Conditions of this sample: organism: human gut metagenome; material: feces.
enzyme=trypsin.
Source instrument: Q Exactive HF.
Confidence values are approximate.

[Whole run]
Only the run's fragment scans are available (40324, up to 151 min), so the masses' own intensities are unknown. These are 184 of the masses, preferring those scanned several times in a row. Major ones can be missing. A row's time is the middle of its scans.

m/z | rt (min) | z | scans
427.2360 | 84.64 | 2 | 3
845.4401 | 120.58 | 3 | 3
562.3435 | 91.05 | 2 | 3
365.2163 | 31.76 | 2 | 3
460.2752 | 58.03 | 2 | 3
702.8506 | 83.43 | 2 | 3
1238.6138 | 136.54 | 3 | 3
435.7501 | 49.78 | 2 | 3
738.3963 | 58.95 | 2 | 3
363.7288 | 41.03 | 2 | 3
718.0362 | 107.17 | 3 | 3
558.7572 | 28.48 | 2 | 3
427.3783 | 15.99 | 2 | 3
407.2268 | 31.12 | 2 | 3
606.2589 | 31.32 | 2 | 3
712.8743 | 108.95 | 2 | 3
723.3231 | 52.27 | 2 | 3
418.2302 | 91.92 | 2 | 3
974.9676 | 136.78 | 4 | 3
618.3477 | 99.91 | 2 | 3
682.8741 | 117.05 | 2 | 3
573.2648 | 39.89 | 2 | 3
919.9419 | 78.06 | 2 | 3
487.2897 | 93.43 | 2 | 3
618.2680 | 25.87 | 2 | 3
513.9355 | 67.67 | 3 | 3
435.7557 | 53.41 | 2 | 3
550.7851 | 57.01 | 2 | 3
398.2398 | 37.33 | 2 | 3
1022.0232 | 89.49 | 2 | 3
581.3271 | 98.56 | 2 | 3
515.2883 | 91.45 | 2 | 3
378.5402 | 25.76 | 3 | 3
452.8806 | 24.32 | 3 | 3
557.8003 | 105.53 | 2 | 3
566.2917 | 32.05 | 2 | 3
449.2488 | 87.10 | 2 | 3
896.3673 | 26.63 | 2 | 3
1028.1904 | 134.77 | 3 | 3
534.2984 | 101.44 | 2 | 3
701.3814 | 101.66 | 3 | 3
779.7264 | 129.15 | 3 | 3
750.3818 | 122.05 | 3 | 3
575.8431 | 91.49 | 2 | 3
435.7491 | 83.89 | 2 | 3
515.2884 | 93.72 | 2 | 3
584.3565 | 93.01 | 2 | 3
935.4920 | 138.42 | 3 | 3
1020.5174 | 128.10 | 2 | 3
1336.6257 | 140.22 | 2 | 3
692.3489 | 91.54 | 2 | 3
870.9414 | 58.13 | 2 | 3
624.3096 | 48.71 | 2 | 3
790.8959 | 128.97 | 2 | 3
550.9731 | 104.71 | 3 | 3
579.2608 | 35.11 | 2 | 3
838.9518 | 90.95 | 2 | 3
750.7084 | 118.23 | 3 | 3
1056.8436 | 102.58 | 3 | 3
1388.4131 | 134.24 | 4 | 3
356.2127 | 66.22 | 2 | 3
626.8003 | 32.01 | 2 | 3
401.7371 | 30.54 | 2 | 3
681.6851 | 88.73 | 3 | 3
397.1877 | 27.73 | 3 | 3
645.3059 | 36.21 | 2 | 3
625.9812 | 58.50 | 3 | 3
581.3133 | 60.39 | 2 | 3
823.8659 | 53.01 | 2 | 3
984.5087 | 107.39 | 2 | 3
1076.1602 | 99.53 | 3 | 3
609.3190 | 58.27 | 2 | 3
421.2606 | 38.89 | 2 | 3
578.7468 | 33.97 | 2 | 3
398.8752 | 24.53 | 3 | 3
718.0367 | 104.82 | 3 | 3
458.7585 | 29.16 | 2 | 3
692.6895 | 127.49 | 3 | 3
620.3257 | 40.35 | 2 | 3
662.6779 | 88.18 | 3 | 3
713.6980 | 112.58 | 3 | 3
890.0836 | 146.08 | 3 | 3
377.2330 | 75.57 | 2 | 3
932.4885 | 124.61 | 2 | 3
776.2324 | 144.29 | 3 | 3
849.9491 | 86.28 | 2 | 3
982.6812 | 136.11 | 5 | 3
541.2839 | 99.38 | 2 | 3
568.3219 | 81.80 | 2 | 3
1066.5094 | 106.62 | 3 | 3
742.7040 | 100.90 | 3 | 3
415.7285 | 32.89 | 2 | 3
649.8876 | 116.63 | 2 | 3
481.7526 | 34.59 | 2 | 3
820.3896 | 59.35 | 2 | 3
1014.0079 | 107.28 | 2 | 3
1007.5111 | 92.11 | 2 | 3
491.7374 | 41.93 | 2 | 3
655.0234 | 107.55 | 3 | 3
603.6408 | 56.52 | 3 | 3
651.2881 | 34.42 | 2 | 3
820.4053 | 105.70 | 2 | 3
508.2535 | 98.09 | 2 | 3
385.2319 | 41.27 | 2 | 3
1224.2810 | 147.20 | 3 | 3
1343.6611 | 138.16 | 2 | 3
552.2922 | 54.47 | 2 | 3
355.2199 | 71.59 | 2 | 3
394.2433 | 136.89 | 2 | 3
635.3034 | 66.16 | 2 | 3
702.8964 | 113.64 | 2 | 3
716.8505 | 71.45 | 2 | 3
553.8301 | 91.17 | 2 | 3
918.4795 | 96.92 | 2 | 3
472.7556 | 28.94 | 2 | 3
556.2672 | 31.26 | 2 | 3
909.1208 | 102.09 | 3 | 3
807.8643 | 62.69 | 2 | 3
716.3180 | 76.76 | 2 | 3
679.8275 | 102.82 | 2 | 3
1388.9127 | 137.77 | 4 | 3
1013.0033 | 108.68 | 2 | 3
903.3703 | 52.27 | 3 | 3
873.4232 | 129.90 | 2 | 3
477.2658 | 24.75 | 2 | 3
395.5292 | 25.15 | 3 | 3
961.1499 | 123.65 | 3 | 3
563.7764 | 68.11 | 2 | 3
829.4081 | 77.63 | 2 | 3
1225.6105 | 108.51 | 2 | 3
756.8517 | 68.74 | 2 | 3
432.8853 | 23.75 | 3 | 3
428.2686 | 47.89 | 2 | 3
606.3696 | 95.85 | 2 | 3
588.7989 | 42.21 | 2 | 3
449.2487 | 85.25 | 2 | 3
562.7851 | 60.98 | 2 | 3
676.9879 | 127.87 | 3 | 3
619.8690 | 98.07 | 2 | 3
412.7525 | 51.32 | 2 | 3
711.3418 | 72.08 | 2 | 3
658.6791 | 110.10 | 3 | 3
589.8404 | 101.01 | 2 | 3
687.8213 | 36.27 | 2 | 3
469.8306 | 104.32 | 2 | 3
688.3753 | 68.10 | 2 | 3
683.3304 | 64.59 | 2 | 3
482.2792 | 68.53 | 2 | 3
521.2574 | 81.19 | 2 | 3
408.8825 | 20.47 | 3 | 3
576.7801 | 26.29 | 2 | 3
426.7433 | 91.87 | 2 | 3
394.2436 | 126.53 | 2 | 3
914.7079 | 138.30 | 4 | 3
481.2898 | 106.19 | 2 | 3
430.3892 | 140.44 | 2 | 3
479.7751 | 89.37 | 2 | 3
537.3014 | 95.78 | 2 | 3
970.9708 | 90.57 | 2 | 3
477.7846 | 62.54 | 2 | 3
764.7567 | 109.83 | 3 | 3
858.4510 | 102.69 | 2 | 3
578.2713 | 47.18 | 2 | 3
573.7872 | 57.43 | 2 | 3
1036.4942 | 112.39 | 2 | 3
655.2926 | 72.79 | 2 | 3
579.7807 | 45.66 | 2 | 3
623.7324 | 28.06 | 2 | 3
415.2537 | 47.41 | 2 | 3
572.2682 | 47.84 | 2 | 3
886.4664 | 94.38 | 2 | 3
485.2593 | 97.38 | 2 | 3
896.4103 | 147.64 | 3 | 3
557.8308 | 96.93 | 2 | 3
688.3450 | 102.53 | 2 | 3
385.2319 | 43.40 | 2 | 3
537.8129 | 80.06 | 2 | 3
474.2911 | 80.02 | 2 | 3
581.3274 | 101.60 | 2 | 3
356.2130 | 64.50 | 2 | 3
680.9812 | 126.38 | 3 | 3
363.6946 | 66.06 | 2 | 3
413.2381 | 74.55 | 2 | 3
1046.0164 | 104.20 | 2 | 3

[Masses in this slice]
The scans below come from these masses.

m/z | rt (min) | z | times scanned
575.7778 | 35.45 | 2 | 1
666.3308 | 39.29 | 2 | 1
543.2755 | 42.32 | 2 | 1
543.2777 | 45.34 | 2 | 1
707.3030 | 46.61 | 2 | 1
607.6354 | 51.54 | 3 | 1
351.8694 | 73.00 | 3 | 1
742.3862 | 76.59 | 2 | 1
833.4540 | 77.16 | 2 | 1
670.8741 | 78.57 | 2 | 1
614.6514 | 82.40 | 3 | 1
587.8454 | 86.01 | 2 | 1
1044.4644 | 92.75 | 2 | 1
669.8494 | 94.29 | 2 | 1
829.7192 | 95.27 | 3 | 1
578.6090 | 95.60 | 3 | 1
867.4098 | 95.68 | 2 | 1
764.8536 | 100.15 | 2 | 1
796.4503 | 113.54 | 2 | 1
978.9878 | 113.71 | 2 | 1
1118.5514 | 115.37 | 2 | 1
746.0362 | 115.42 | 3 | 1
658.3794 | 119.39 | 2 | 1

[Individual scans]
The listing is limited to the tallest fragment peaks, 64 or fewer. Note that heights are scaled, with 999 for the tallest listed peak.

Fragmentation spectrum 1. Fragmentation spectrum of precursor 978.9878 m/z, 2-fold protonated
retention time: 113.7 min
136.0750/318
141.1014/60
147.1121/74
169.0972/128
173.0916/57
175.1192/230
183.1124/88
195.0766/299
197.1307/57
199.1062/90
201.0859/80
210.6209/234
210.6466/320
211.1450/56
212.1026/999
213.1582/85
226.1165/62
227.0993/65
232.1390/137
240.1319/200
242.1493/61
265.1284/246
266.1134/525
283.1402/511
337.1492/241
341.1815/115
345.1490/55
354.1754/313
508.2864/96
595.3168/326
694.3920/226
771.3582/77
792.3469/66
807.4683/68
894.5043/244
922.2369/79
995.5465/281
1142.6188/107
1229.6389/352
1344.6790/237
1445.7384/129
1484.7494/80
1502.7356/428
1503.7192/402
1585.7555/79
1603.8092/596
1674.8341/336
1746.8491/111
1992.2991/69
Best candidate: NPAATGTDSFTSLVSYLGR (confidence 0.99)
Fragment annotation:
- imm(Y), 136.08
- internal PA-CO, 141.10
- internal PA, 169.10
- internal AT, 173.09
- y1, 175.12
- b2-NH3, 195.08
- b2, 212.10
- internal LV, 213.16
- y2, 232.14
- internal PAA, 240.13
- b3-H2O, 265.13
- b3-NH3, 266.11
- b3, 283.14
- b4-NH3, 337.15
- internal PAAT, 341.18
- b4, 354.18
- y4, 508.29
- y5, 595.32
- y6, 694.39
- y7, 807.47
- y8, 894.50
- y9, 995.55
- y10, 1142.62
- y11, 1229.64
- y12, 1344.68
- y13, 1445.74
- y14-H2O, 1484.75
- y14, 1502.74
- y14 13C, 1503.72
- y15-H2O, 1585.76
- y15, 1603.81
- y16, 1674.83

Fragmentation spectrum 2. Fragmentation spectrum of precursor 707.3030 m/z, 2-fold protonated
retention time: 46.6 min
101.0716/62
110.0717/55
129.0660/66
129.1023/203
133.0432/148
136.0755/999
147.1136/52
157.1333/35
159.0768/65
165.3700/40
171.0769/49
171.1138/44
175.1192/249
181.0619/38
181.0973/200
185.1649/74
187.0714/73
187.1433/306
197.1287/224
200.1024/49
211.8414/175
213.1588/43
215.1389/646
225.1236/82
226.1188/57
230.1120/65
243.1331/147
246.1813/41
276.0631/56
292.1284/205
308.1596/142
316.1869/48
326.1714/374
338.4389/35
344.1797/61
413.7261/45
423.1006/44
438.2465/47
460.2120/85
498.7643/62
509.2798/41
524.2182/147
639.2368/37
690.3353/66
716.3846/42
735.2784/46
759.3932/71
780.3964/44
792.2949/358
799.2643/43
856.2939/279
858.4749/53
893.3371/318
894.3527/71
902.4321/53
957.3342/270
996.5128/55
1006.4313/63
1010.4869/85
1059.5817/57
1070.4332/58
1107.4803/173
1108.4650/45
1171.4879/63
Best candidate: EITLTGC(cam)DSM(ox)DR (confidence 0.99)
Fragment annotation:
- imm(C(cam)), 133.04
- y1, 175.12
- a2, 215.14
- b2-H2O, 225.12
- b2, 243.13
- a3, 316.19
- b3-H2O, 326.17
- b3, 344.18
- y4-CH4SO, 460.21
- y4, 524.22
- y5, 639.24
- y6-CH4SO, 735.28
- y7-CH4SO, 792.29
- y6, 799.26
- y7, 856.29
- y8-CH4SO, 893.34
- y8-CH4SO 13C, 894.35
- y8, 957.33
- y9-CH4SO, 1006.43
- y9, 1070.43
- y10-CH4SO, 1107.48
- y10, 1171.49

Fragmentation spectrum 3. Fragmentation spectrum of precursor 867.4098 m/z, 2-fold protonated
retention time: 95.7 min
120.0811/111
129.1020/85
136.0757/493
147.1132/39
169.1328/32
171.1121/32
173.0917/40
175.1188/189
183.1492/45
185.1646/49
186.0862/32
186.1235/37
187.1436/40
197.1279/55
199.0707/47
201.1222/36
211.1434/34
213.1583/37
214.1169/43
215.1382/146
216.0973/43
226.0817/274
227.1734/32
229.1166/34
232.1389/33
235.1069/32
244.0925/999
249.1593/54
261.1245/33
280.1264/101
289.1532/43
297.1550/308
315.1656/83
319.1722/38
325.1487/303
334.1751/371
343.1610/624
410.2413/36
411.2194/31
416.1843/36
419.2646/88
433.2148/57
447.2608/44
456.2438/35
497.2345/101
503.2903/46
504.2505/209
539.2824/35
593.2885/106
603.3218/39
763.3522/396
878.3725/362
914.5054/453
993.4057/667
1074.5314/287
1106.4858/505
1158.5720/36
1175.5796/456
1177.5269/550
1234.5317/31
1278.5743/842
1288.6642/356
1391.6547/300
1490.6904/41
Best candidate: ENVITAIDDC(cam)VANSGR (confidence 0.99)
Fragment annotation:
- internal TA, 173.09
- y1, 175.12
- internal VI-CO, 185.16
- internal AN, 186.09
- internal NV-CO, 186.12
- internal IT-CO, 187.14
- internal IT-H2O, 197.13
- internal ID-CO, 201.12
- internal VI, 213.16
- internal NV, 214.12
- internal IT, 215.14
- a2, 216.10
- b2-H2O, 226.08
- internal ID, 229.12
- y2, 232.14
- b2, 244.09
- a3, 315.17
- y3, 319.17
- b3-H2O, 325.15
- b3, 343.16
- y4-NH3, 416.18
- y4, 433.21
- b4, 456.24
- y5, 504.25
- b5-H2O, 539.28
- y6, 603.32
- y7, 763.35
- y8, 878.37
- y9, 993.41
- y10, 1106.49
- y11, 1177.53
- y12, 1278.57
- y13, 1391.65
Probably mixed in: LGYILTC(cam)PSNLGTGLR (2+), giving b2 171.11, b3 334.18, b4 447.26, y5 503.29, y9 914.51, y10 1074.53, y11 1175.58, y12 1288.66

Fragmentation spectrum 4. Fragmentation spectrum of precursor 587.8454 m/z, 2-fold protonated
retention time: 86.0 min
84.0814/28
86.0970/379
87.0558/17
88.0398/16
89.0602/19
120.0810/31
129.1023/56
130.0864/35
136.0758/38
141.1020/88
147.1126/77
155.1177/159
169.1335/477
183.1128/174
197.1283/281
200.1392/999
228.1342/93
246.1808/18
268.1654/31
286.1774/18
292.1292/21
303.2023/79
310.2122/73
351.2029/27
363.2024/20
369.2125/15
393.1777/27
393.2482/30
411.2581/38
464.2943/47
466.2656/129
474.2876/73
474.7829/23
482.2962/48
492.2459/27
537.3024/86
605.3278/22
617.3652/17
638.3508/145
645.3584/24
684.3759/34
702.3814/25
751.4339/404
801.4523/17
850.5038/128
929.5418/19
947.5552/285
Best candidate: NIPVLTAYGVK (confidence 0.99)
Fragment annotation:
- imm(K-NH3), 84.08
- imm(L/I), 86.10
- a1, 87.06
- y1-H2O, 129.10
- y1-NH3, 130.09
- imm(Y), 136.08
- y1, 147.11
- internal PV-CO, 169.13
- internal PV, 197.13
- a2, 200.14
- b2, 228.13
- y2, 246.18
- y3-NH3, 286.18
- internal AYG, 292.13
- y3, 303.20
- internal IPV, 310.21
- internal TAYG, 393.18
- internal PVLT, 411.26
- y4, 466.27
- internal PVLTA, 482.30
- y5, 537.30
- y6, 638.35
- internal PVLTAY, 645.36
- y7, 751.43
- y8, 850.50
- y9, 947.56

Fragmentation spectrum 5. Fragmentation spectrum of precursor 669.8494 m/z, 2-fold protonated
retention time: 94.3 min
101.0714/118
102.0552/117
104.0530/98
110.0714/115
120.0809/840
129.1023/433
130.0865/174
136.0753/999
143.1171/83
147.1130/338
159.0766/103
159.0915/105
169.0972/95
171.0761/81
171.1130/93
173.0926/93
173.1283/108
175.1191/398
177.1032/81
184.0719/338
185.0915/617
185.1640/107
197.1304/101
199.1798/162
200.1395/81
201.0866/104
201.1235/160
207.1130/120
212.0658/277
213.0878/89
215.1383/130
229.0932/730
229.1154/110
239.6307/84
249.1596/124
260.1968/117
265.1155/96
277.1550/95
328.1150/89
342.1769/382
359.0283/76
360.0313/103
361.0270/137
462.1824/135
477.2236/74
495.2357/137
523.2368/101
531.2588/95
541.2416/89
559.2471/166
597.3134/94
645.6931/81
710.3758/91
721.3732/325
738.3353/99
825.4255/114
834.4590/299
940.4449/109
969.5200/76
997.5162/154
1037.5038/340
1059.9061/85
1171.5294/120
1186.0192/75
Best candidate: NNLYLGC(cam)MIIK (confidence 0.99)
Fragment annotation:
- imm(M), 104.05
- y1-H2O, 129.10
- y1-NH3, 130.09
- imm(Y), 136.08
- y1, 147.11
- b2-NH3, 212.07
- b2, 229.09
- y2, 260.20
- b3, 342.18
- internal LGC(cam)M, 462.18
- y6, 721.37
- y7, 834.46
- y8, 997.52

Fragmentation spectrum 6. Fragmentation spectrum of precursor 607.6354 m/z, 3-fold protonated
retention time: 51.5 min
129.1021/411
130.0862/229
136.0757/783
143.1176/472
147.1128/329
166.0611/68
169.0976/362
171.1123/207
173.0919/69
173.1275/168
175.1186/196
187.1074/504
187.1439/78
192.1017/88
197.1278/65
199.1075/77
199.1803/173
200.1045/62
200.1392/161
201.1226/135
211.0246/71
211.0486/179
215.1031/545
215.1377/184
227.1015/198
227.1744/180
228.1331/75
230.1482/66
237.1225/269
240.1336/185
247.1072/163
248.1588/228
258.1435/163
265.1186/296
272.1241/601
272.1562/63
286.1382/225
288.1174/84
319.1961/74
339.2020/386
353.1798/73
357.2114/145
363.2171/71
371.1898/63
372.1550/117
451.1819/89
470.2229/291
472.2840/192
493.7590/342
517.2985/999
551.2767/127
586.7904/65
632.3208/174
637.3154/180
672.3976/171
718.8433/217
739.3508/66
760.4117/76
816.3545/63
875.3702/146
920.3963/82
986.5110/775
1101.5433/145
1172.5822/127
Best candidate: VDGIYTADPEKDPTATK (confidence 0.99)
Fragment annotation:
- y1-H2O, 129.10
- y1-NH3, 130.09
- imm(Y), 136.08
- internal GI-CO, 143.12
- y1, 147.11
- internal GI, 171.11
- internal TA, 173.09
- a2, 187.11
- internal PT, 199.11
- b2, 215.10
- internal PE, 227.10
- y2-H2O, 230.15
- internal YT-CO, 237.12
- internal EK-H2O, 240.13
- internal YT-H2O, 247.11
- y2, 248.16
- internal EK, 258.14
- internal YT, 265.12
- b3, 272.12
- internal DGI, 286.14
- internal TAD, 288.12
- y3, 319.20
- internal PTAT, 371.19
- internal YTAD, 451.18
- internal DPEK, 470.22
- y9²⁺, 493.76
- y5, 517.30
- y10²⁺, 551.28
- y11²⁺, 586.79
- y6, 632.32
- y12²⁺, 637.32
- y13²⁺, 718.84
- y7, 760.41
- y9, 986.51
- y10, 1101.54
- y11, 1172.58

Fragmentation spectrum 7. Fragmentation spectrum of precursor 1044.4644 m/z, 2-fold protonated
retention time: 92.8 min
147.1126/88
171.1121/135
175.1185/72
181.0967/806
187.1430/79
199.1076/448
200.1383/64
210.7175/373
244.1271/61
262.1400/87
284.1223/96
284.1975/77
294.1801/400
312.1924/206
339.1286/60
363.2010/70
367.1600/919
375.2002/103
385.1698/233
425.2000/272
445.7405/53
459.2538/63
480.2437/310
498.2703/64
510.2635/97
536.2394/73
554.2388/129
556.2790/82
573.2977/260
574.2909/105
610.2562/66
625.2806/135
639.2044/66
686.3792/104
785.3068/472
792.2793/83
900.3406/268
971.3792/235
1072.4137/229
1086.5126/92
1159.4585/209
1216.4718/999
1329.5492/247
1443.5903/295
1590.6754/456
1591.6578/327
Best candidate: DAPTIFNIGSTADC(cam)AEYDK (confidence 0.99)
Fragment annotation:
- y1, 147.11
- internal IG, 171.11
- internal PT-H2O, 181.10
- internal PT, 199.11
- y2-H2O, 244.13
- y2, 262.14
- b3, 284.12
- internal PTI-H2O, 294.18
- internal PTI, 312.19
- b4-H2O, 367.16
- internal IFN, 375.20
- b4, 385.17
- y3, 425.20
- internal PTIF, 459.25
- b5-H2O, 480.24
- b5, 498.27
- y4-H2O, 536.24
- y4, 554.24
- internal PTIFN, 573.30
- internal PTIFN 13C, 574.29
- y5, 625.28
- internal PTIFNI, 686.38
- y6, 785.31
- y7, 900.34
- y8, 971.38
- y9, 1072.41
- y10, 1159.46
- y11, 1216.47
- y12, 1329.55
- y13, 1443.59
- y14, 1590.68
- y14 13C, 1591.66

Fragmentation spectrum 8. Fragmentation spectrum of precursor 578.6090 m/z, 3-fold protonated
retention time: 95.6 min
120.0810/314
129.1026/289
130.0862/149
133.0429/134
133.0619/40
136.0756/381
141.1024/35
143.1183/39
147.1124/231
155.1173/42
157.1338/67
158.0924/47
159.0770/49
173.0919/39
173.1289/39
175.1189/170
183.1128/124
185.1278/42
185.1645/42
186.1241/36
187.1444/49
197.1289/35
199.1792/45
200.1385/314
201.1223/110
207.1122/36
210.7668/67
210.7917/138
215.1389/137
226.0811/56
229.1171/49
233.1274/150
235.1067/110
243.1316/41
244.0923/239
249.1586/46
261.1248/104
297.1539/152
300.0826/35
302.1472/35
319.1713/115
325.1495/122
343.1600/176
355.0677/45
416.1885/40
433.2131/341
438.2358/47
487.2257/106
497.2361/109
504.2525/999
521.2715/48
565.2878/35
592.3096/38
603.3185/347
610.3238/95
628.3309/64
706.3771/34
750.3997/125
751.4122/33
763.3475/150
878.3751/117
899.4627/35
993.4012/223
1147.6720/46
The same neutral mass as scan 3, at another charge and at about the same time. Recurring here: that scan's y1, y3, y4, y5, y6, y7, y8 and y9.
Best candidate: ENVITAIDDC(cam)VANSGR (confidence 0.99)
Fragment annotation:
- imm(C(cam)), 133.04
- internal AI-CO, 157.13
- y1-NH3, 158.09
- internal TA, 173.09
- y1, 175.12
- internal AI, 185.13
- internal IT-CO, 187.14
- internal IT-H2O, 197.13
- internal ID-CO, 201.12
- internal IT, 215.14
- b2-H2O, 226.08
- internal ID, 229.12
- b2, 244.09
- y3-NH3, 302.15
- y3, 319.17
- b3-H2O, 325.15
- b3, 343.16
- y4-NH3, 416.19
- y4, 433.21
- b4-H2O, 438.24
- y5-NH3, 487.23
- y5, 504.25
- y6, 603.32
- b6-H2O, 610.32
- b6, 628.33
- y7, 763.35
- y8, 878.38
- y9, 993.40

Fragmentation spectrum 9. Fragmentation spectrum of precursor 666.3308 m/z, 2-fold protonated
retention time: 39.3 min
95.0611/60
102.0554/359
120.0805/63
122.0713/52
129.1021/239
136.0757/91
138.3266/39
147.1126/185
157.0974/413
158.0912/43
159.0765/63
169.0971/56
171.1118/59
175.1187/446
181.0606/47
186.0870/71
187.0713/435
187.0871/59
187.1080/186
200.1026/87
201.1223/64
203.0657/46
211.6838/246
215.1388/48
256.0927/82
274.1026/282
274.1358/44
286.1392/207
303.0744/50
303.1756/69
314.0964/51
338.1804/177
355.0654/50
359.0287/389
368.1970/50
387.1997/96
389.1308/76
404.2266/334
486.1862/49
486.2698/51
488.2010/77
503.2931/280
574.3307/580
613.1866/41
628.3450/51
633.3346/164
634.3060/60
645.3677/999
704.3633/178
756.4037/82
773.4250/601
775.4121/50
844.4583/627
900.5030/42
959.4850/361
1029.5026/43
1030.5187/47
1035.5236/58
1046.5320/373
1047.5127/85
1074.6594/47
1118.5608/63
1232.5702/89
Best candidate: IGDSDAQAAVTQR (confidence 0.65); VGESDAQAAVTQR (confidence 0.20)
The evidence is split between these peptides.
Fragment annotation for the first candidate:
- y1-NH3, 158.09
- internal DA-CO, 159.08
- b2, 171.11
- y1, 175.12
- internal DA, 187.07
- internal AQ, 200.10
- internal VT, 201.12
- internal DS, 203.07
- internal SDA-H2O, 256.09
- internal SDA, 274.10
- b3, 286.14
- y2, 303.18
- y3-NH3, 387.20
- internal DSDA, 389.13
- y3, 404.23
- y4-NH3, 486.27
- b5, 488.20
- y4, 503.29
- y5, 574.33
- y6-NH3, 628.35
- y6, 645.37
- y7-NH3, 756.40
- y7, 773.43
- y8, 844.46
- y9, 959.49
- b11, 1029.50
- b11 13C, 1030.52
- y10, 1046.53

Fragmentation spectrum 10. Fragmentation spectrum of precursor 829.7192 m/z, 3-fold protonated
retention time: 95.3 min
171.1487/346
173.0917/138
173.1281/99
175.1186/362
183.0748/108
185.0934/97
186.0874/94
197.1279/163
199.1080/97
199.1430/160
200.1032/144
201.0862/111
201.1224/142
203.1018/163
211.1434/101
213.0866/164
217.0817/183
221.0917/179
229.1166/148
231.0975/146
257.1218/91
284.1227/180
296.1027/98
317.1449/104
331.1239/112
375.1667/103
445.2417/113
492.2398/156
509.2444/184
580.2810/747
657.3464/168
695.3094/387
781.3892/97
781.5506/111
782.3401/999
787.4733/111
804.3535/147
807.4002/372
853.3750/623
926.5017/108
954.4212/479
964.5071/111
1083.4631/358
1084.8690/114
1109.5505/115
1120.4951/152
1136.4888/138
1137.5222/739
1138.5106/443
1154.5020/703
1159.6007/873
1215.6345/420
Best candidate: YGLPYNVTDNPVAETASDAGYNR (confidence 0.99)
Fragment annotation:
- internal TA, 173.09
- internal VT-CO, 173.13
- y1, 175.12
- internal AE-H2O, 183.07
- internal PV, 197.13
- internal AE, 201.09
- internal VT, 201.12
- internal ET-CO, 203.10
- internal LP, 211.14
- internal ET-H2O, 213.09
- internal TD, 217.08
- b2, 221.09
- internal ET, 231.10
- internal TDN, 331.12
- internal PYN, 375.17
- y4, 509.24
- y5, 580.28
- y6, 695.31
- y7, 782.34
- b7, 807.40
- y8, 853.38
- y9, 954.42
- y10, 1083.46
- b10-NH3, 1120.50
- y11-H2O, 1136.49
- b10, 1137.52
- b10 13C, 1138.51
- y11, 1154.50

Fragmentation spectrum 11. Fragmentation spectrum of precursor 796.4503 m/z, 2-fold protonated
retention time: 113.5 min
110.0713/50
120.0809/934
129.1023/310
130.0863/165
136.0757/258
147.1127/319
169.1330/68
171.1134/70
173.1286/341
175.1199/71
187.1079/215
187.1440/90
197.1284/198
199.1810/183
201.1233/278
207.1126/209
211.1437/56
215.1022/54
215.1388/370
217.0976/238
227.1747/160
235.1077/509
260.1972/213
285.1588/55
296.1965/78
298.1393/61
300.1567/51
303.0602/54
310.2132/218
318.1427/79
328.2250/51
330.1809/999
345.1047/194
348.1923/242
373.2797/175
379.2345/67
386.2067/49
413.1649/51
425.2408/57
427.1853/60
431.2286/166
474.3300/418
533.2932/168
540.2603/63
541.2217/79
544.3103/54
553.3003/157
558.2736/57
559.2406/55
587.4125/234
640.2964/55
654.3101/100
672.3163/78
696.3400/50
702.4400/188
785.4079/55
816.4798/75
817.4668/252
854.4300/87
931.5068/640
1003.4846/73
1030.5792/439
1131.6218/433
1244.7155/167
Best candidate: FSILTVNN(deam)DITLLK (confidence 0.70); FSILTVN(deam)NDITLLK (confidence 0.30)
Positional isomers that this scan does not fully resolve.
Fragment annotation for the first candidate:
- imm(F), 120.08
- y1-H2O, 129.10
- y1-NH3, 130.09
- y1, 147.11
- internal SI-CO, 173.13
- internal LT-CO, 187.14
- internal LT-H2O, 197.13
- internal IL-CO, 199.18
- internal SI, 201.12
- a2, 207.11
- internal LT, 215.14
- b2-H2O, 217.10
- internal IL, 227.17
- b2, 235.11
- y2, 260.20
- internal ILT-H2O, 310.21
- internal ILT, 328.23
- b3-H2O, 330.18
- internal NN(deam)D, 345.10
- b3, 348.19
- y3, 373.28
- y4, 474.33
- b5-H2O, 544.31
- y5, 587.41
- y6, 702.44
- y7, 817.47
- y8, 931.51
- y9, 1030.58
- y10, 1131.62
- y11, 1244.72

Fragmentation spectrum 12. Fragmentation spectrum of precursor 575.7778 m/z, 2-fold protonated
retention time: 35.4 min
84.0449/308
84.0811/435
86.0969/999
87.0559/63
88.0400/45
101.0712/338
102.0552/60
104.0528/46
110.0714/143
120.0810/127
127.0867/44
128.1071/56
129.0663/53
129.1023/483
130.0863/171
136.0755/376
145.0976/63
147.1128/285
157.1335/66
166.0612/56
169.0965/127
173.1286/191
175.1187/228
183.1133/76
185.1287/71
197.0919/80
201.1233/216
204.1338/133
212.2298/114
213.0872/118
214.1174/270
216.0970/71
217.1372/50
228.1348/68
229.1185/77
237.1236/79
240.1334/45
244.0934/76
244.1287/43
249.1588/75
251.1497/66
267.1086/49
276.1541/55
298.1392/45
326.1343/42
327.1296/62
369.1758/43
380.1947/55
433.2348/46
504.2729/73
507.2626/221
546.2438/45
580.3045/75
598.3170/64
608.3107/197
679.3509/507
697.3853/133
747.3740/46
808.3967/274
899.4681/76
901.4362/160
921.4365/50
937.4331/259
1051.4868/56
Best candidate: VNEEATGQFR (confidence 0.99)
Fragment annotation:
- imm(E-H2O), 84.04
- imm(N), 87.06
- imm(Q), 101.07
- imm(E), 102.06
- imm(F), 120.08
- y1, 175.12
- b2-NH3, 197.09
- b2, 214.12
- b3-NH3, 326.13
- y4, 507.26
- y5, 608.31
- y6, 679.35
- y7, 808.40
- y8, 937.43
- y9, 1051.49

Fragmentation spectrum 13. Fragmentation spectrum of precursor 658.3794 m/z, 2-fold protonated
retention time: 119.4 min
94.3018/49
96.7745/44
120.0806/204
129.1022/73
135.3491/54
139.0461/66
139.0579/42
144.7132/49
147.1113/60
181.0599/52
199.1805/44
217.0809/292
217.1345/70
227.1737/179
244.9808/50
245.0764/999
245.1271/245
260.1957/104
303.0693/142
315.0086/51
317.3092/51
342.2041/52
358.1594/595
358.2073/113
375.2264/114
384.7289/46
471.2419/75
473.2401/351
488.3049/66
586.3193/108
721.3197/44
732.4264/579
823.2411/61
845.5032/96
Best candidate: DELLIPFIDLK (confidence 0.99)
Fragment annotation:
- imm(F), 120.08
- y1-H2O, 129.10
- y1, 147.11
- internal LL-CO, 199.18
- a2, 217.08
- internal PF-CO, 217.13
- internal LL, 227.17
- b2, 245.08
- internal PF, 245.13
- y2, 260.20
- internal IDL, 342.20
- b3, 358.16
- internal IPF, 358.21
- y3, 375.23
- b4, 471.24
- internal PFID, 473.24
- y4, 488.30
- internal PFIDL, 586.32
- y6, 732.43
- y7, 845.50

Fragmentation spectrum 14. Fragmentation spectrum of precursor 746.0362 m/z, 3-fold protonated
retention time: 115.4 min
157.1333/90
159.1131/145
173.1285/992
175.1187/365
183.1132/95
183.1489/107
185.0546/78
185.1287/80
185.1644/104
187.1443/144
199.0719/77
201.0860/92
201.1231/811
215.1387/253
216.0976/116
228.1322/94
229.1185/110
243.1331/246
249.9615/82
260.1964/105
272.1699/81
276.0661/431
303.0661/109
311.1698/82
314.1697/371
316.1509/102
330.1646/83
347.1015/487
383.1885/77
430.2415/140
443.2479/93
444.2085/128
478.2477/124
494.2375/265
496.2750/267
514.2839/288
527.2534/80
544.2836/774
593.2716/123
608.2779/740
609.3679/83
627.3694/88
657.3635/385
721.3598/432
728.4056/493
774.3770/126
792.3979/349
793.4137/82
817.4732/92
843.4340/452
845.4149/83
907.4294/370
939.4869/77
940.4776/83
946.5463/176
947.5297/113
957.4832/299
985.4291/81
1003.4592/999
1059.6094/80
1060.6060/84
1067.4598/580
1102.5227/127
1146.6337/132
Best candidate: TVLEALNTDLVC(cam)DAINTAM(ox)R (confidence 0.99)
Fragment annotation:
- internal AL-CO, 157.13
- a2, 173.13
- y1, 175.12
- b2-H2O, 183.11
- internal AL, 185.13
- internal EA, 201.09
- b2, 201.12
- internal LE-CO, 215.14
- internal NT, 216.10
- internal LN, 228.13
- internal DL, 229.12
- internal LE, 243.13
- internal C(cam)D, 276.07
- internal LEA, 314.17
- internal TDL, 330.16
- internal C(cam)DA, 347.10
- y4-CH4SO, 430.24
- b4, 443.25
- internal LNTD, 444.21
- y4, 494.24
- b5-H2O, 496.28
- b5, 514.28
- y5-CH4SO, 544.28
- y5, 608.28
- b6-H2O, 609.37
- b6, 627.37
- y6-CH4SO, 657.36
- y6, 721.36
- y7-CH4SO, 728.41
- y7-H2O, 774.38
- y7, 792.40
- y7 13C, 793.41
- y8-CH4SO, 843.43
- y8, 907.43
- b9-H2O, 939.49
- b9-H2O 13C, 940.48
- b9, 957.48
- y9-CH4SO, 1003.46
- y9, 1067.46
- y10-CH4SO, 1102.52

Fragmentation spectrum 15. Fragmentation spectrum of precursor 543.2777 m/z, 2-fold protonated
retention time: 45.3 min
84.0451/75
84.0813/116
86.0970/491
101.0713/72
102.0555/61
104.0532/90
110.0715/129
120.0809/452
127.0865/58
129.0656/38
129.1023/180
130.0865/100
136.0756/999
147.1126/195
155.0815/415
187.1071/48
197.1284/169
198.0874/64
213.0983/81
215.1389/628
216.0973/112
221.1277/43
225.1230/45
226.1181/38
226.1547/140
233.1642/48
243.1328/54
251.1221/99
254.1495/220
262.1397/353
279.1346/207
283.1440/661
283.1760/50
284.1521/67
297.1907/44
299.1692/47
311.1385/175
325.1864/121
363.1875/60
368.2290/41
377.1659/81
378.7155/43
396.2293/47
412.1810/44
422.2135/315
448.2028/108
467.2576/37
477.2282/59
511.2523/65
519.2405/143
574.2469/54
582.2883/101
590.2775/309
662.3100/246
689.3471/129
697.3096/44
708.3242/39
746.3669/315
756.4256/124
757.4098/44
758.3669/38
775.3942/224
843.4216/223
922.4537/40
Best candidate: ELPGVAAADDK (confidence 0.99)
Fragment annotation:
- imm(E-H2O), 84.05
- imm(K-NH3), 84.08
- imm(L/I), 86.10
- a1, 102.06
- y1-H2O, 129.10
- y1-NH3, 130.09
- y1, 147.11
- a2, 215.14
- b2-H2O, 225.12
- b2, 243.13
- internal PGV, 254.15
- y2, 262.14
- internal GVAA, 299.17
- internal PGVA, 325.19
- y3, 377.17
- internal PGVAA, 396.23
- y9²⁺, 422.21
- y4, 448.20
- internal PGVAAA, 467.26
- y5, 519.24
- y6, 590.28
- y7, 689.35
- y8, 746.37
- y9, 843.42

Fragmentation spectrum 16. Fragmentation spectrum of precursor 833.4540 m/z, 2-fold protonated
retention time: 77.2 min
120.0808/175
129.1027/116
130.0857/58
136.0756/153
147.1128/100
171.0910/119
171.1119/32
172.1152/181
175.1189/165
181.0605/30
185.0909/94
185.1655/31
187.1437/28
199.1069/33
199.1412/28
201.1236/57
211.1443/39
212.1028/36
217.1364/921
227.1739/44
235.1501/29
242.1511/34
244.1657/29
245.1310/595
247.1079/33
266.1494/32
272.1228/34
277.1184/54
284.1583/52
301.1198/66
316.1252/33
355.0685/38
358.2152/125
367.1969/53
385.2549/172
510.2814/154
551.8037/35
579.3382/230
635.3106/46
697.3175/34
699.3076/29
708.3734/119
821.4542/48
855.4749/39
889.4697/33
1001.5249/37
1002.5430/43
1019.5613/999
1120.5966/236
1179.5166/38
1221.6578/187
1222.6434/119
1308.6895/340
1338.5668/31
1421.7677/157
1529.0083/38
Best candidate: MILSTTPTIEGHPIR (confidence 0.99)
Fragment annotation:
- internal TP-CO, 171.11
- y1, 175.12
- internal TP, 199.11
- internal LS, 201.12
- internal PI, 211.14
- a2, 217.14
- internal IL, 227.17
- b2, 245.13
- b3, 358.22
- y3, 385.25
- y9²⁺, 510.28
- y10-H2O²⁺, 551.80
- y5, 579.34
- internal PTIEGH, 635.31
- y6, 708.37
- y7, 821.45
- y9-NH3, 1002.54
- y9, 1019.56
- y10, 1120.60
- y11, 1221.66
- y11 13C, 1222.64
- y12, 1308.69
- y13, 1421.77

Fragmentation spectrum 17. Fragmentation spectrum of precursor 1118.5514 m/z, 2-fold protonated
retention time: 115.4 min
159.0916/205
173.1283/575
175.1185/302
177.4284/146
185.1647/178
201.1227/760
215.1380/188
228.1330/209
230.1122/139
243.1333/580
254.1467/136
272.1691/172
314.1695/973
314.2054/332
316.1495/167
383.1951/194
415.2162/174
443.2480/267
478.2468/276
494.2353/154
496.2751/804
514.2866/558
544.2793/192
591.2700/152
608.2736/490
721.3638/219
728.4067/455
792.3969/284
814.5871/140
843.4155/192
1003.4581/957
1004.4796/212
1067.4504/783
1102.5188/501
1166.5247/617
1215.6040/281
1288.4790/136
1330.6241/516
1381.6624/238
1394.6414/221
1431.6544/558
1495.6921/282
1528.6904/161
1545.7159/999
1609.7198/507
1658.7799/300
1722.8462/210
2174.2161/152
The same neutral mass as scan 14, in a different charge state and at about the same time. Recurring here: that scan's b4, b5, y1, y4, y5, y6, y7 and y9.
Best candidate: TVLEALNTDLVC(cam)DAINTAM(ox)R (confidence 0.99)
Fragment annotation:
- a2, 173.13
- y1, 175.12
- b2, 201.12
- internal LE-CO, 215.14
- internal LN, 228.13
- internal LE, 243.13
- internal LEA, 314.17
- b3, 314.21
- b4, 443.25
- y4, 494.24
- b5-H2O, 496.28
- b5, 514.29
- y5-CH4SO, 544.28
- y5, 608.27
- y6, 721.36
- y7-CH4SO, 728.41
- y7, 792.40
- y9-CH4SO, 1003.46
- y9, 1067.45
- y10-CH4SO, 1102.52
- y10, 1166.52
- y11-CH4SO, 1215.60
- y12-CH4SO, 1330.62
- y12, 1394.64
- y13, 1495.69
- y14-CH4SO, 1545.72
- y14, 1609.72

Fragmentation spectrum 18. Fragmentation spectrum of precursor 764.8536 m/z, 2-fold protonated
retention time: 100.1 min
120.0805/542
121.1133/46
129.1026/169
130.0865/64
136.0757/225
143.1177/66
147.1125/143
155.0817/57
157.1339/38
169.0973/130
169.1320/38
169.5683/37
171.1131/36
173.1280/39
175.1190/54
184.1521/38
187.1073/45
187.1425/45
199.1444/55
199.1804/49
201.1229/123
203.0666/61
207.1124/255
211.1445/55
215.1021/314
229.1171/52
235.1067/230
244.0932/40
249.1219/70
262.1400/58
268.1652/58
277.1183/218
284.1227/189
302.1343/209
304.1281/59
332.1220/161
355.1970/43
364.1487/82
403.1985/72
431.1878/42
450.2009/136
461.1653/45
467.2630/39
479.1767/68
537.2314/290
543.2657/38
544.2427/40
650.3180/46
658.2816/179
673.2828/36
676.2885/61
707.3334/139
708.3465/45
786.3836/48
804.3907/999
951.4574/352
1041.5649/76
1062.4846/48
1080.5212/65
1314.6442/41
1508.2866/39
Best candidate: VDSFEFPGLSGMDK (confidence 0.99)
Fragment annotation:
- imm(F), 120.08
- y1-H2O, 129.10
- y1-NH3, 130.09
- internal GL-CO, 143.12
- y1, 147.11
- internal PG, 155.08
- internal GL, 171.11
- internal LS-CO, 173.13
- a2, 187.11
- internal LS, 201.12
- internal DS, 203.07
- internal SF-CO, 207.11
- b2, 215.10
- internal SF, 235.11
- internal FE-CO, 249.12
- y2, 262.14
- internal PGL, 268.17
- internal FE, 277.12
- b3-H2O, 284.12
- b3, 302.13
- internal PGLS, 355.20
- internal SFE, 364.15
- b4-H2O, 431.19
- y4, 450.20
- internal DSFE, 479.18
- y5, 537.23
- internal PGLSGM, 543.27
- y6, 650.32
- y7, 707.33
- y7 13C, 708.35
- y8-H2O, 786.38
- y8, 804.39
- y9, 951.46
- y10-H2O, 1062.48

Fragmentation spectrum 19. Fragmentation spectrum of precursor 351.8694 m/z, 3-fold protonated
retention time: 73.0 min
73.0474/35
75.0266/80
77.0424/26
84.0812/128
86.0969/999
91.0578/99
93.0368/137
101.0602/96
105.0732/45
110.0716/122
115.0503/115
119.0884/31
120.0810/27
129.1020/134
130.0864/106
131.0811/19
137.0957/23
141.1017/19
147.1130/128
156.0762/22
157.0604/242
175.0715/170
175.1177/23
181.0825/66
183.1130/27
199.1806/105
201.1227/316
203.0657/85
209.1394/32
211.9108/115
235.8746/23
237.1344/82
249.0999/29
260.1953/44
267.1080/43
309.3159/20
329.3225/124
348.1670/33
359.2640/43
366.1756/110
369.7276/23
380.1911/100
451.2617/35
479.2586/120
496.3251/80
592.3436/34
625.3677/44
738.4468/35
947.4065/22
Best candidate: SDILEHVLK (confidence 0.99)
Fragment annotation:
- imm(K-NH3), 84.08
- imm(L/I), 86.10
- imm(H), 110.07
- y1-H2O, 129.10
- y1-NH3, 130.09
- y1, 147.11
- a2, 175.07
- b2, 203.07
- internal HV-CO, 209.14
- internal HV, 237.13
- internal EH-H2O, 249.10
- y2, 260.20
- internal EH, 267.11
- b6²⁺, 348.17
- y3, 359.26
- internal EHV, 366.18
- y6²⁺, 369.73
- internal LEH, 380.19
- internal LEHV, 479.26
- y4, 496.33
- y5, 625.37
- y6, 738.45

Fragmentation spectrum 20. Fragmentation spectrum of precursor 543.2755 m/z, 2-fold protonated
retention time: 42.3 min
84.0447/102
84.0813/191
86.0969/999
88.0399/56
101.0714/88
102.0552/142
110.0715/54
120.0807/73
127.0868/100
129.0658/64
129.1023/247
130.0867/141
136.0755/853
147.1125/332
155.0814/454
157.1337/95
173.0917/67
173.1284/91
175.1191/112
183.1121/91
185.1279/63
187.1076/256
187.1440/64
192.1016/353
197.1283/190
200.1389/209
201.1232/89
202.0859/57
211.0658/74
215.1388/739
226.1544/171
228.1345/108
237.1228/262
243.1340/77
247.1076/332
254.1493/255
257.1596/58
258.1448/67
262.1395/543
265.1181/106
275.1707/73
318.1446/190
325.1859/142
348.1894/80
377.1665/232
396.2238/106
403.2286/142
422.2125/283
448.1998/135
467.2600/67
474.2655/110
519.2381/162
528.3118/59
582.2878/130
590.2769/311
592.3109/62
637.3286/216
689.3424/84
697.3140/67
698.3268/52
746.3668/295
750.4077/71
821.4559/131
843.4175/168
The same precursor as scan 15, but 3 min earlier. Shared peaks include that scan's y3, y4, y5, y6, y7, y8, y9 and y9²⁺.
Best candidate: ELPGVAAADDK (confidence 0.99)
Fragment annotation:
- imm(E-H2O), 84.04
- imm(K-NH3), 84.08
- imm(L/I), 86.10
- imm(D), 88.04
- a1, 102.06
- y1-H2O, 129.10
- y1-NH3, 130.09
- y1, 147.11
- a2, 215.14
- internal GVA, 228.13
- b2, 243.13
- internal PGV, 254.15
- y2, 262.14
- internal PGVA, 325.19
- y3, 377.17
- internal PGVAA, 396.22
- y9²⁺, 422.21
- y4, 448.20
- internal PGVAAA, 467.26
- y5, 519.24
- y6, 590.28
- y7, 689.34
- y8, 746.37
- y9, 843.42

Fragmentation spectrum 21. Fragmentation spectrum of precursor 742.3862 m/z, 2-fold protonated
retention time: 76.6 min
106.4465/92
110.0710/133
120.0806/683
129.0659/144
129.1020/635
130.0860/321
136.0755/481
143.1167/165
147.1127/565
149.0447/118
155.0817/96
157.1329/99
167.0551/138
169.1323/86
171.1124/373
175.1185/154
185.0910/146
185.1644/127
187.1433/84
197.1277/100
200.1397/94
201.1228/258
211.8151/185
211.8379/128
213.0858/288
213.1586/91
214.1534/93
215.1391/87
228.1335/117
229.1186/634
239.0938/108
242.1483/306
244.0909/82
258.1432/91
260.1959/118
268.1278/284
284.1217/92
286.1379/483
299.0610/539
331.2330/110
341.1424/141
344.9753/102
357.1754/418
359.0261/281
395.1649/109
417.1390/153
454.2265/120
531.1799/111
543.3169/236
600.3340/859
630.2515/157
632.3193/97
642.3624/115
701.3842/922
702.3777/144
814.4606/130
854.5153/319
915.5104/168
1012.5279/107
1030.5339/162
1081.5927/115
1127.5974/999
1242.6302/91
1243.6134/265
Best candidate: AGIDPS(fo)TLTGPDAIK (confidence 0.85); none of these (confidence 0.15)
Fragment annotation:
- b2, 129.07
- y1-H2O, 129.10
- y1-NH3, 130.09
- y1, 147.11
- a3, 214.15
- b3, 242.15
- y2, 260.20
- internal PDA, 284.12
- internal GID, 286.14
- y3, 331.23
- internal GPDA, 341.14
- b4, 357.18
- b5, 454.23
- y5, 543.32
- y6, 600.33
- y7, 701.38
- y7 13C, 702.38
- y8, 814.46
- y9, 915.51
- y10-H2O, 1012.53
- y10, 1030.53
- y11, 1127.60
- y12, 1242.63

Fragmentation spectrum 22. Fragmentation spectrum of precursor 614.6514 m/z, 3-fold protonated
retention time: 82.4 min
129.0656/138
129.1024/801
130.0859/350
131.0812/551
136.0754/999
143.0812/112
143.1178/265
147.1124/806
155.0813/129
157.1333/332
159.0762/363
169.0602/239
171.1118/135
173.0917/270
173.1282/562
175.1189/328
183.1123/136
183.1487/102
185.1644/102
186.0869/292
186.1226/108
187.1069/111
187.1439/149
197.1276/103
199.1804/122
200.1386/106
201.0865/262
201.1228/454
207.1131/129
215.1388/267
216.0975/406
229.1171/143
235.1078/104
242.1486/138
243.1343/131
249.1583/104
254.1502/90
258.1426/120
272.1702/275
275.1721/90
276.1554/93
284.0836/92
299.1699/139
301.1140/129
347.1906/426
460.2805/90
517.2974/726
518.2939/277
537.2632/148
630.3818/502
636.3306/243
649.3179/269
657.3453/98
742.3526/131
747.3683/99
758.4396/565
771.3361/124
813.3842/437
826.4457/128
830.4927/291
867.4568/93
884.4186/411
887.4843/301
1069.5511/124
Best candidate: LAGHESFAAAEGAIGIAEK (confidence 0.99)
Fragment annotation:
- y1-H2O, 129.10
- y1-NH3, 130.09
- y1, 147.11
- a2, 157.13
- b3, 242.15
- y2-H2O, 258.14
- y2, 276.16
- internal GAIG, 299.17
- y3, 347.19
- y4, 460.28
- y5, 517.30
- y5 13C, 518.29
- y6, 630.38
- b7, 742.35
- y8, 758.44
- b8, 813.38
- b9, 884.42
- y9, 887.48

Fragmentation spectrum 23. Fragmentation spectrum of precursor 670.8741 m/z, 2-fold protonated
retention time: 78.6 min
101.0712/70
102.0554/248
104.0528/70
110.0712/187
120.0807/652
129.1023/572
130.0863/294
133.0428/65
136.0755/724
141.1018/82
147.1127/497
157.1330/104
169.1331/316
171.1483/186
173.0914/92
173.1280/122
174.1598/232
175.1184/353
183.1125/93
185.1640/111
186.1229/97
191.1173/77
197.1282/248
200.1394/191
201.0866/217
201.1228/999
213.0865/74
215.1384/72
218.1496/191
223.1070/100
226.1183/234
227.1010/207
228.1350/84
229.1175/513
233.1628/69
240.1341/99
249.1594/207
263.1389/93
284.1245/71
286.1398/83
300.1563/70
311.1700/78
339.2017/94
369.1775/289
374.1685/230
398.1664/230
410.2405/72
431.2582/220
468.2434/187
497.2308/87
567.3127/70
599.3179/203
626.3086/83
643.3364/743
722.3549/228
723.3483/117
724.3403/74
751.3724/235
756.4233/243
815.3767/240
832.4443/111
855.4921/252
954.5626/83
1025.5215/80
Best candidate: DIGTVVLPDANVK (confidence 0.98)
Fragment annotation:
- y1-H2O, 129.10
- y1-NH3, 130.09
- y1, 147.11
- a2, 201.12
- b2, 229.12
- internal PDA, 284.12
- b3, 286.14
- b4-H2O, 369.18
- internal PDAN, 398.17
- y4, 431.26
- b5-H2O, 468.24
- internal PDANV, 497.23
- b6-H2O, 567.31
- y6-NH3, 626.31
- y6, 643.34
- y7, 756.42
- y8, 855.49
- y9, 954.56

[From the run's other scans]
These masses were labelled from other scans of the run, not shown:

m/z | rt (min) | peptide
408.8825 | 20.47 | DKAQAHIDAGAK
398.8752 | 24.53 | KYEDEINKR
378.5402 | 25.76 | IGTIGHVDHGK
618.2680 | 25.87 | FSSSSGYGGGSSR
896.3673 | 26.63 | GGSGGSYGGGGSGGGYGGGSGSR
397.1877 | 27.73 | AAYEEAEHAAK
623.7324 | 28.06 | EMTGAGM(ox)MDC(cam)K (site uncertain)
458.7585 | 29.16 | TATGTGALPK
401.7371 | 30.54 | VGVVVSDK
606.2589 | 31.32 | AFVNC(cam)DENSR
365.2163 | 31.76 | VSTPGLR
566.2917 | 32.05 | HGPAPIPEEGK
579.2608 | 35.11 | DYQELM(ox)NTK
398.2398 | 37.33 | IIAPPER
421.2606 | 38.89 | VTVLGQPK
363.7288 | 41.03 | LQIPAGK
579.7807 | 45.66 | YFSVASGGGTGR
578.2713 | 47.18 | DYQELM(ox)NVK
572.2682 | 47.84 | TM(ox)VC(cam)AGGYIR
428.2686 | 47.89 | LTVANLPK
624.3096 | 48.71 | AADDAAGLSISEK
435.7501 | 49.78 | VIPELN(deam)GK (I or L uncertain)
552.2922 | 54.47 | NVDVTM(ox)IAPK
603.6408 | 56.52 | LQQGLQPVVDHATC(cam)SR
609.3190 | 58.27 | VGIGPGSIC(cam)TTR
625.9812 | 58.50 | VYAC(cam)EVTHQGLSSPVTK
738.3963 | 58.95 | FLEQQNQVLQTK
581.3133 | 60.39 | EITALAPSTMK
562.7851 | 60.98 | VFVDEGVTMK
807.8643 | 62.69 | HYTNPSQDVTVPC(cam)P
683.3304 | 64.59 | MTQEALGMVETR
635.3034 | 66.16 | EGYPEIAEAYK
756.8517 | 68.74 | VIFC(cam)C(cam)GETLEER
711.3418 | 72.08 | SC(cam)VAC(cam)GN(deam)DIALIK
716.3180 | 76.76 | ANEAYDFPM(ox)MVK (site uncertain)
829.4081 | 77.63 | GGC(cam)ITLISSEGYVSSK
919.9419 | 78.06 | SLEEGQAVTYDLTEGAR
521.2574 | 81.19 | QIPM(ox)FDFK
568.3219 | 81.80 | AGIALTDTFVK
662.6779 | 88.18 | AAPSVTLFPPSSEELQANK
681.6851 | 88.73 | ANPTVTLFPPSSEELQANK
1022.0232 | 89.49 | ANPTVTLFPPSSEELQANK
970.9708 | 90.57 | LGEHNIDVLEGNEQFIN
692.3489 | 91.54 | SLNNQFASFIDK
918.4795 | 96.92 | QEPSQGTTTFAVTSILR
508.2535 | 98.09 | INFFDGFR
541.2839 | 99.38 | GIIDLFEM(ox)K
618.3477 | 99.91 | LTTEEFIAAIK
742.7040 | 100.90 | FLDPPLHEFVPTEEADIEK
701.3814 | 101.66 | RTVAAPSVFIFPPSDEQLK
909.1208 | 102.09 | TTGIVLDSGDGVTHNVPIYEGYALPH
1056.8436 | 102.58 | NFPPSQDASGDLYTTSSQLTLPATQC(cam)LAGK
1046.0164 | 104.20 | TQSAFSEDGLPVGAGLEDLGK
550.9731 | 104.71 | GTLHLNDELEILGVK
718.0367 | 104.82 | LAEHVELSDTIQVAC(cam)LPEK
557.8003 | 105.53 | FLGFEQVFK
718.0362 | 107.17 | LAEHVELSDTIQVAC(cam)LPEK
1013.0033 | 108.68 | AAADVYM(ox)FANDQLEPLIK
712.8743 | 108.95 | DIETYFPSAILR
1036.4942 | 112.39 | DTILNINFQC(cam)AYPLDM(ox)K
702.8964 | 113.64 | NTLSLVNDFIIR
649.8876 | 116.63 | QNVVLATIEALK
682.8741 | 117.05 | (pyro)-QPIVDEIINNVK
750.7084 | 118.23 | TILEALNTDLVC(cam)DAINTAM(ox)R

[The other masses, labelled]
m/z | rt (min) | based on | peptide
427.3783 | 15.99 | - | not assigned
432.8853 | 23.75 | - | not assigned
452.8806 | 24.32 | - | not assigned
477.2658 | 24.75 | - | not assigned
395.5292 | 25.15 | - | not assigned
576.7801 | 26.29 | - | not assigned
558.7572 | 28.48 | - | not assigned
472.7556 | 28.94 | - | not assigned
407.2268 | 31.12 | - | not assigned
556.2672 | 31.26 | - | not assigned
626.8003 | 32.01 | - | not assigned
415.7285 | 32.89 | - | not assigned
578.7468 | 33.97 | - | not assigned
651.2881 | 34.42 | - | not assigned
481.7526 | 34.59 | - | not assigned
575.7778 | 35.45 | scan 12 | VNEEATGQFR
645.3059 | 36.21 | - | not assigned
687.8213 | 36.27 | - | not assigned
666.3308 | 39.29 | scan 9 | IGDSDAQAAVTQR (uncertain)
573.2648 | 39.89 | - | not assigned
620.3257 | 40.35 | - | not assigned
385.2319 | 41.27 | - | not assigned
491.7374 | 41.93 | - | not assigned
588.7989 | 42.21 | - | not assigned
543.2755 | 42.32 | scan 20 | ELPGVAAADDK
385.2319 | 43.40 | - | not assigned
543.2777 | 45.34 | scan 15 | ELPGVAAADDK
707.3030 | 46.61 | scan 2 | EITLTGC(cam)DSM(ox)DR
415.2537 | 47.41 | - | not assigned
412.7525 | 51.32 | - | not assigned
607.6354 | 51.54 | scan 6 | VDGIYTADPEKDPTATK
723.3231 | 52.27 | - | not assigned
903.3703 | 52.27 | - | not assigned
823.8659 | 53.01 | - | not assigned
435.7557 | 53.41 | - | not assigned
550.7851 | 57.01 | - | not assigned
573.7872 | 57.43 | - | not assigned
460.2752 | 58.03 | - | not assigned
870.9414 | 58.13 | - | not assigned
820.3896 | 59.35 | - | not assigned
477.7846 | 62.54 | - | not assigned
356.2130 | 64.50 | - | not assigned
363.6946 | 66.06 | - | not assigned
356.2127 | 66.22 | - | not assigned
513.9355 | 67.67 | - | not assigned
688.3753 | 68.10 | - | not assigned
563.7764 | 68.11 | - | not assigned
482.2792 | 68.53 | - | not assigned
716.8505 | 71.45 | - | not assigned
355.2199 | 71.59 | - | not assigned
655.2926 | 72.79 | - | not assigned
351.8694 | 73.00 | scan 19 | SDILEHVLK
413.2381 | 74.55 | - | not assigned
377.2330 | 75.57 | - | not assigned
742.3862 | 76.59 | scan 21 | AGIDPS(fo)TLTGPDAIK
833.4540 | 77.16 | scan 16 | MILSTTPTIEGHPIR
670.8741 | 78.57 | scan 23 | DIGTVVLPDANVK
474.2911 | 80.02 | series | likely an ethoxylated polymer, one of a series with steps of C2H4O
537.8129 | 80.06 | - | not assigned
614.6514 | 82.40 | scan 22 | LAGHESFAAAEGAIGIAEK
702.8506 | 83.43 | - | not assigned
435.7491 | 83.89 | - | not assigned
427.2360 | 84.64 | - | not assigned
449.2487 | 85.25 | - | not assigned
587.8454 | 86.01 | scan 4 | NIPVLTAYGVK
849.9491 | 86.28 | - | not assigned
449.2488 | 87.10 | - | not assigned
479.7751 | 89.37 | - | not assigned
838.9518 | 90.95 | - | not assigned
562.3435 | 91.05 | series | likely an ethoxylated polymer, one of a series with steps of C2H4O
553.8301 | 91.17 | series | likely an ethoxylated polymer, one of a series with steps of C2H4O
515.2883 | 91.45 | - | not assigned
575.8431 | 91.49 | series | likely an ethoxylated polymer, one of a series with steps of C2H4O
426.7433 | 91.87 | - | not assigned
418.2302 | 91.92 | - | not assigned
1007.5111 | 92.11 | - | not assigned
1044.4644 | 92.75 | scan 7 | DAPTIFNIGSTADC(cam)AEYDK
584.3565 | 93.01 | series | likely an ethoxylated polymer, one of a series with steps of C2H4O
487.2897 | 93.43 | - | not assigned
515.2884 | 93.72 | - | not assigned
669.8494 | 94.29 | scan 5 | NNLYLGC(cam)MIIK
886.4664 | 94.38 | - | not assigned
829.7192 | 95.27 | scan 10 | YGLPYNVTDNPVAETASDAGYNR
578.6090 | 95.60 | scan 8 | ENVITAIDDC(cam)VANSGR
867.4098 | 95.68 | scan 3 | ENVITAIDDC(cam)VANSGR
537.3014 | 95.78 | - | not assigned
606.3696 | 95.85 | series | likely an ethoxylated polymer, one of a series with steps of C2H4O
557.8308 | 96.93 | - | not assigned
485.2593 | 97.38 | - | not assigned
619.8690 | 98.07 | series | likely an ethoxylated polymer, one of a series with steps of C2H4O
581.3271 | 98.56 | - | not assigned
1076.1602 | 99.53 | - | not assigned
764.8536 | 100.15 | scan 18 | VDSFEFPGLSGMDK
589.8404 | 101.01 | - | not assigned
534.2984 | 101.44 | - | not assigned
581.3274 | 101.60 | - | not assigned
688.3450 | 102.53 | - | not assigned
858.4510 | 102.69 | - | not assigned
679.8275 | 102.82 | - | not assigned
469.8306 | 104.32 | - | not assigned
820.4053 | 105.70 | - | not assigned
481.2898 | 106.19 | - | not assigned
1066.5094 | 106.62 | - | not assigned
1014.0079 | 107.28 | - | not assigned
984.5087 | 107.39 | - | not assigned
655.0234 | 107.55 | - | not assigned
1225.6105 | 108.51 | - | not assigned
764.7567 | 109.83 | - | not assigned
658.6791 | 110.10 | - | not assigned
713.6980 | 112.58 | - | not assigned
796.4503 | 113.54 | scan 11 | FSILTVNN(deam)DITLLK (site uncertain)
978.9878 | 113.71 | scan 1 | NPAATGTDSFTSLVSYLGR
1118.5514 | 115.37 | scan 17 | TVLEALNTDLVC(cam)DAINTAM(ox)R
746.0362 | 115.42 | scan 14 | TVLEALNTDLVC(cam)DAINTAM(ox)R
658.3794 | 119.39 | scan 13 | DELLIPFIDLK
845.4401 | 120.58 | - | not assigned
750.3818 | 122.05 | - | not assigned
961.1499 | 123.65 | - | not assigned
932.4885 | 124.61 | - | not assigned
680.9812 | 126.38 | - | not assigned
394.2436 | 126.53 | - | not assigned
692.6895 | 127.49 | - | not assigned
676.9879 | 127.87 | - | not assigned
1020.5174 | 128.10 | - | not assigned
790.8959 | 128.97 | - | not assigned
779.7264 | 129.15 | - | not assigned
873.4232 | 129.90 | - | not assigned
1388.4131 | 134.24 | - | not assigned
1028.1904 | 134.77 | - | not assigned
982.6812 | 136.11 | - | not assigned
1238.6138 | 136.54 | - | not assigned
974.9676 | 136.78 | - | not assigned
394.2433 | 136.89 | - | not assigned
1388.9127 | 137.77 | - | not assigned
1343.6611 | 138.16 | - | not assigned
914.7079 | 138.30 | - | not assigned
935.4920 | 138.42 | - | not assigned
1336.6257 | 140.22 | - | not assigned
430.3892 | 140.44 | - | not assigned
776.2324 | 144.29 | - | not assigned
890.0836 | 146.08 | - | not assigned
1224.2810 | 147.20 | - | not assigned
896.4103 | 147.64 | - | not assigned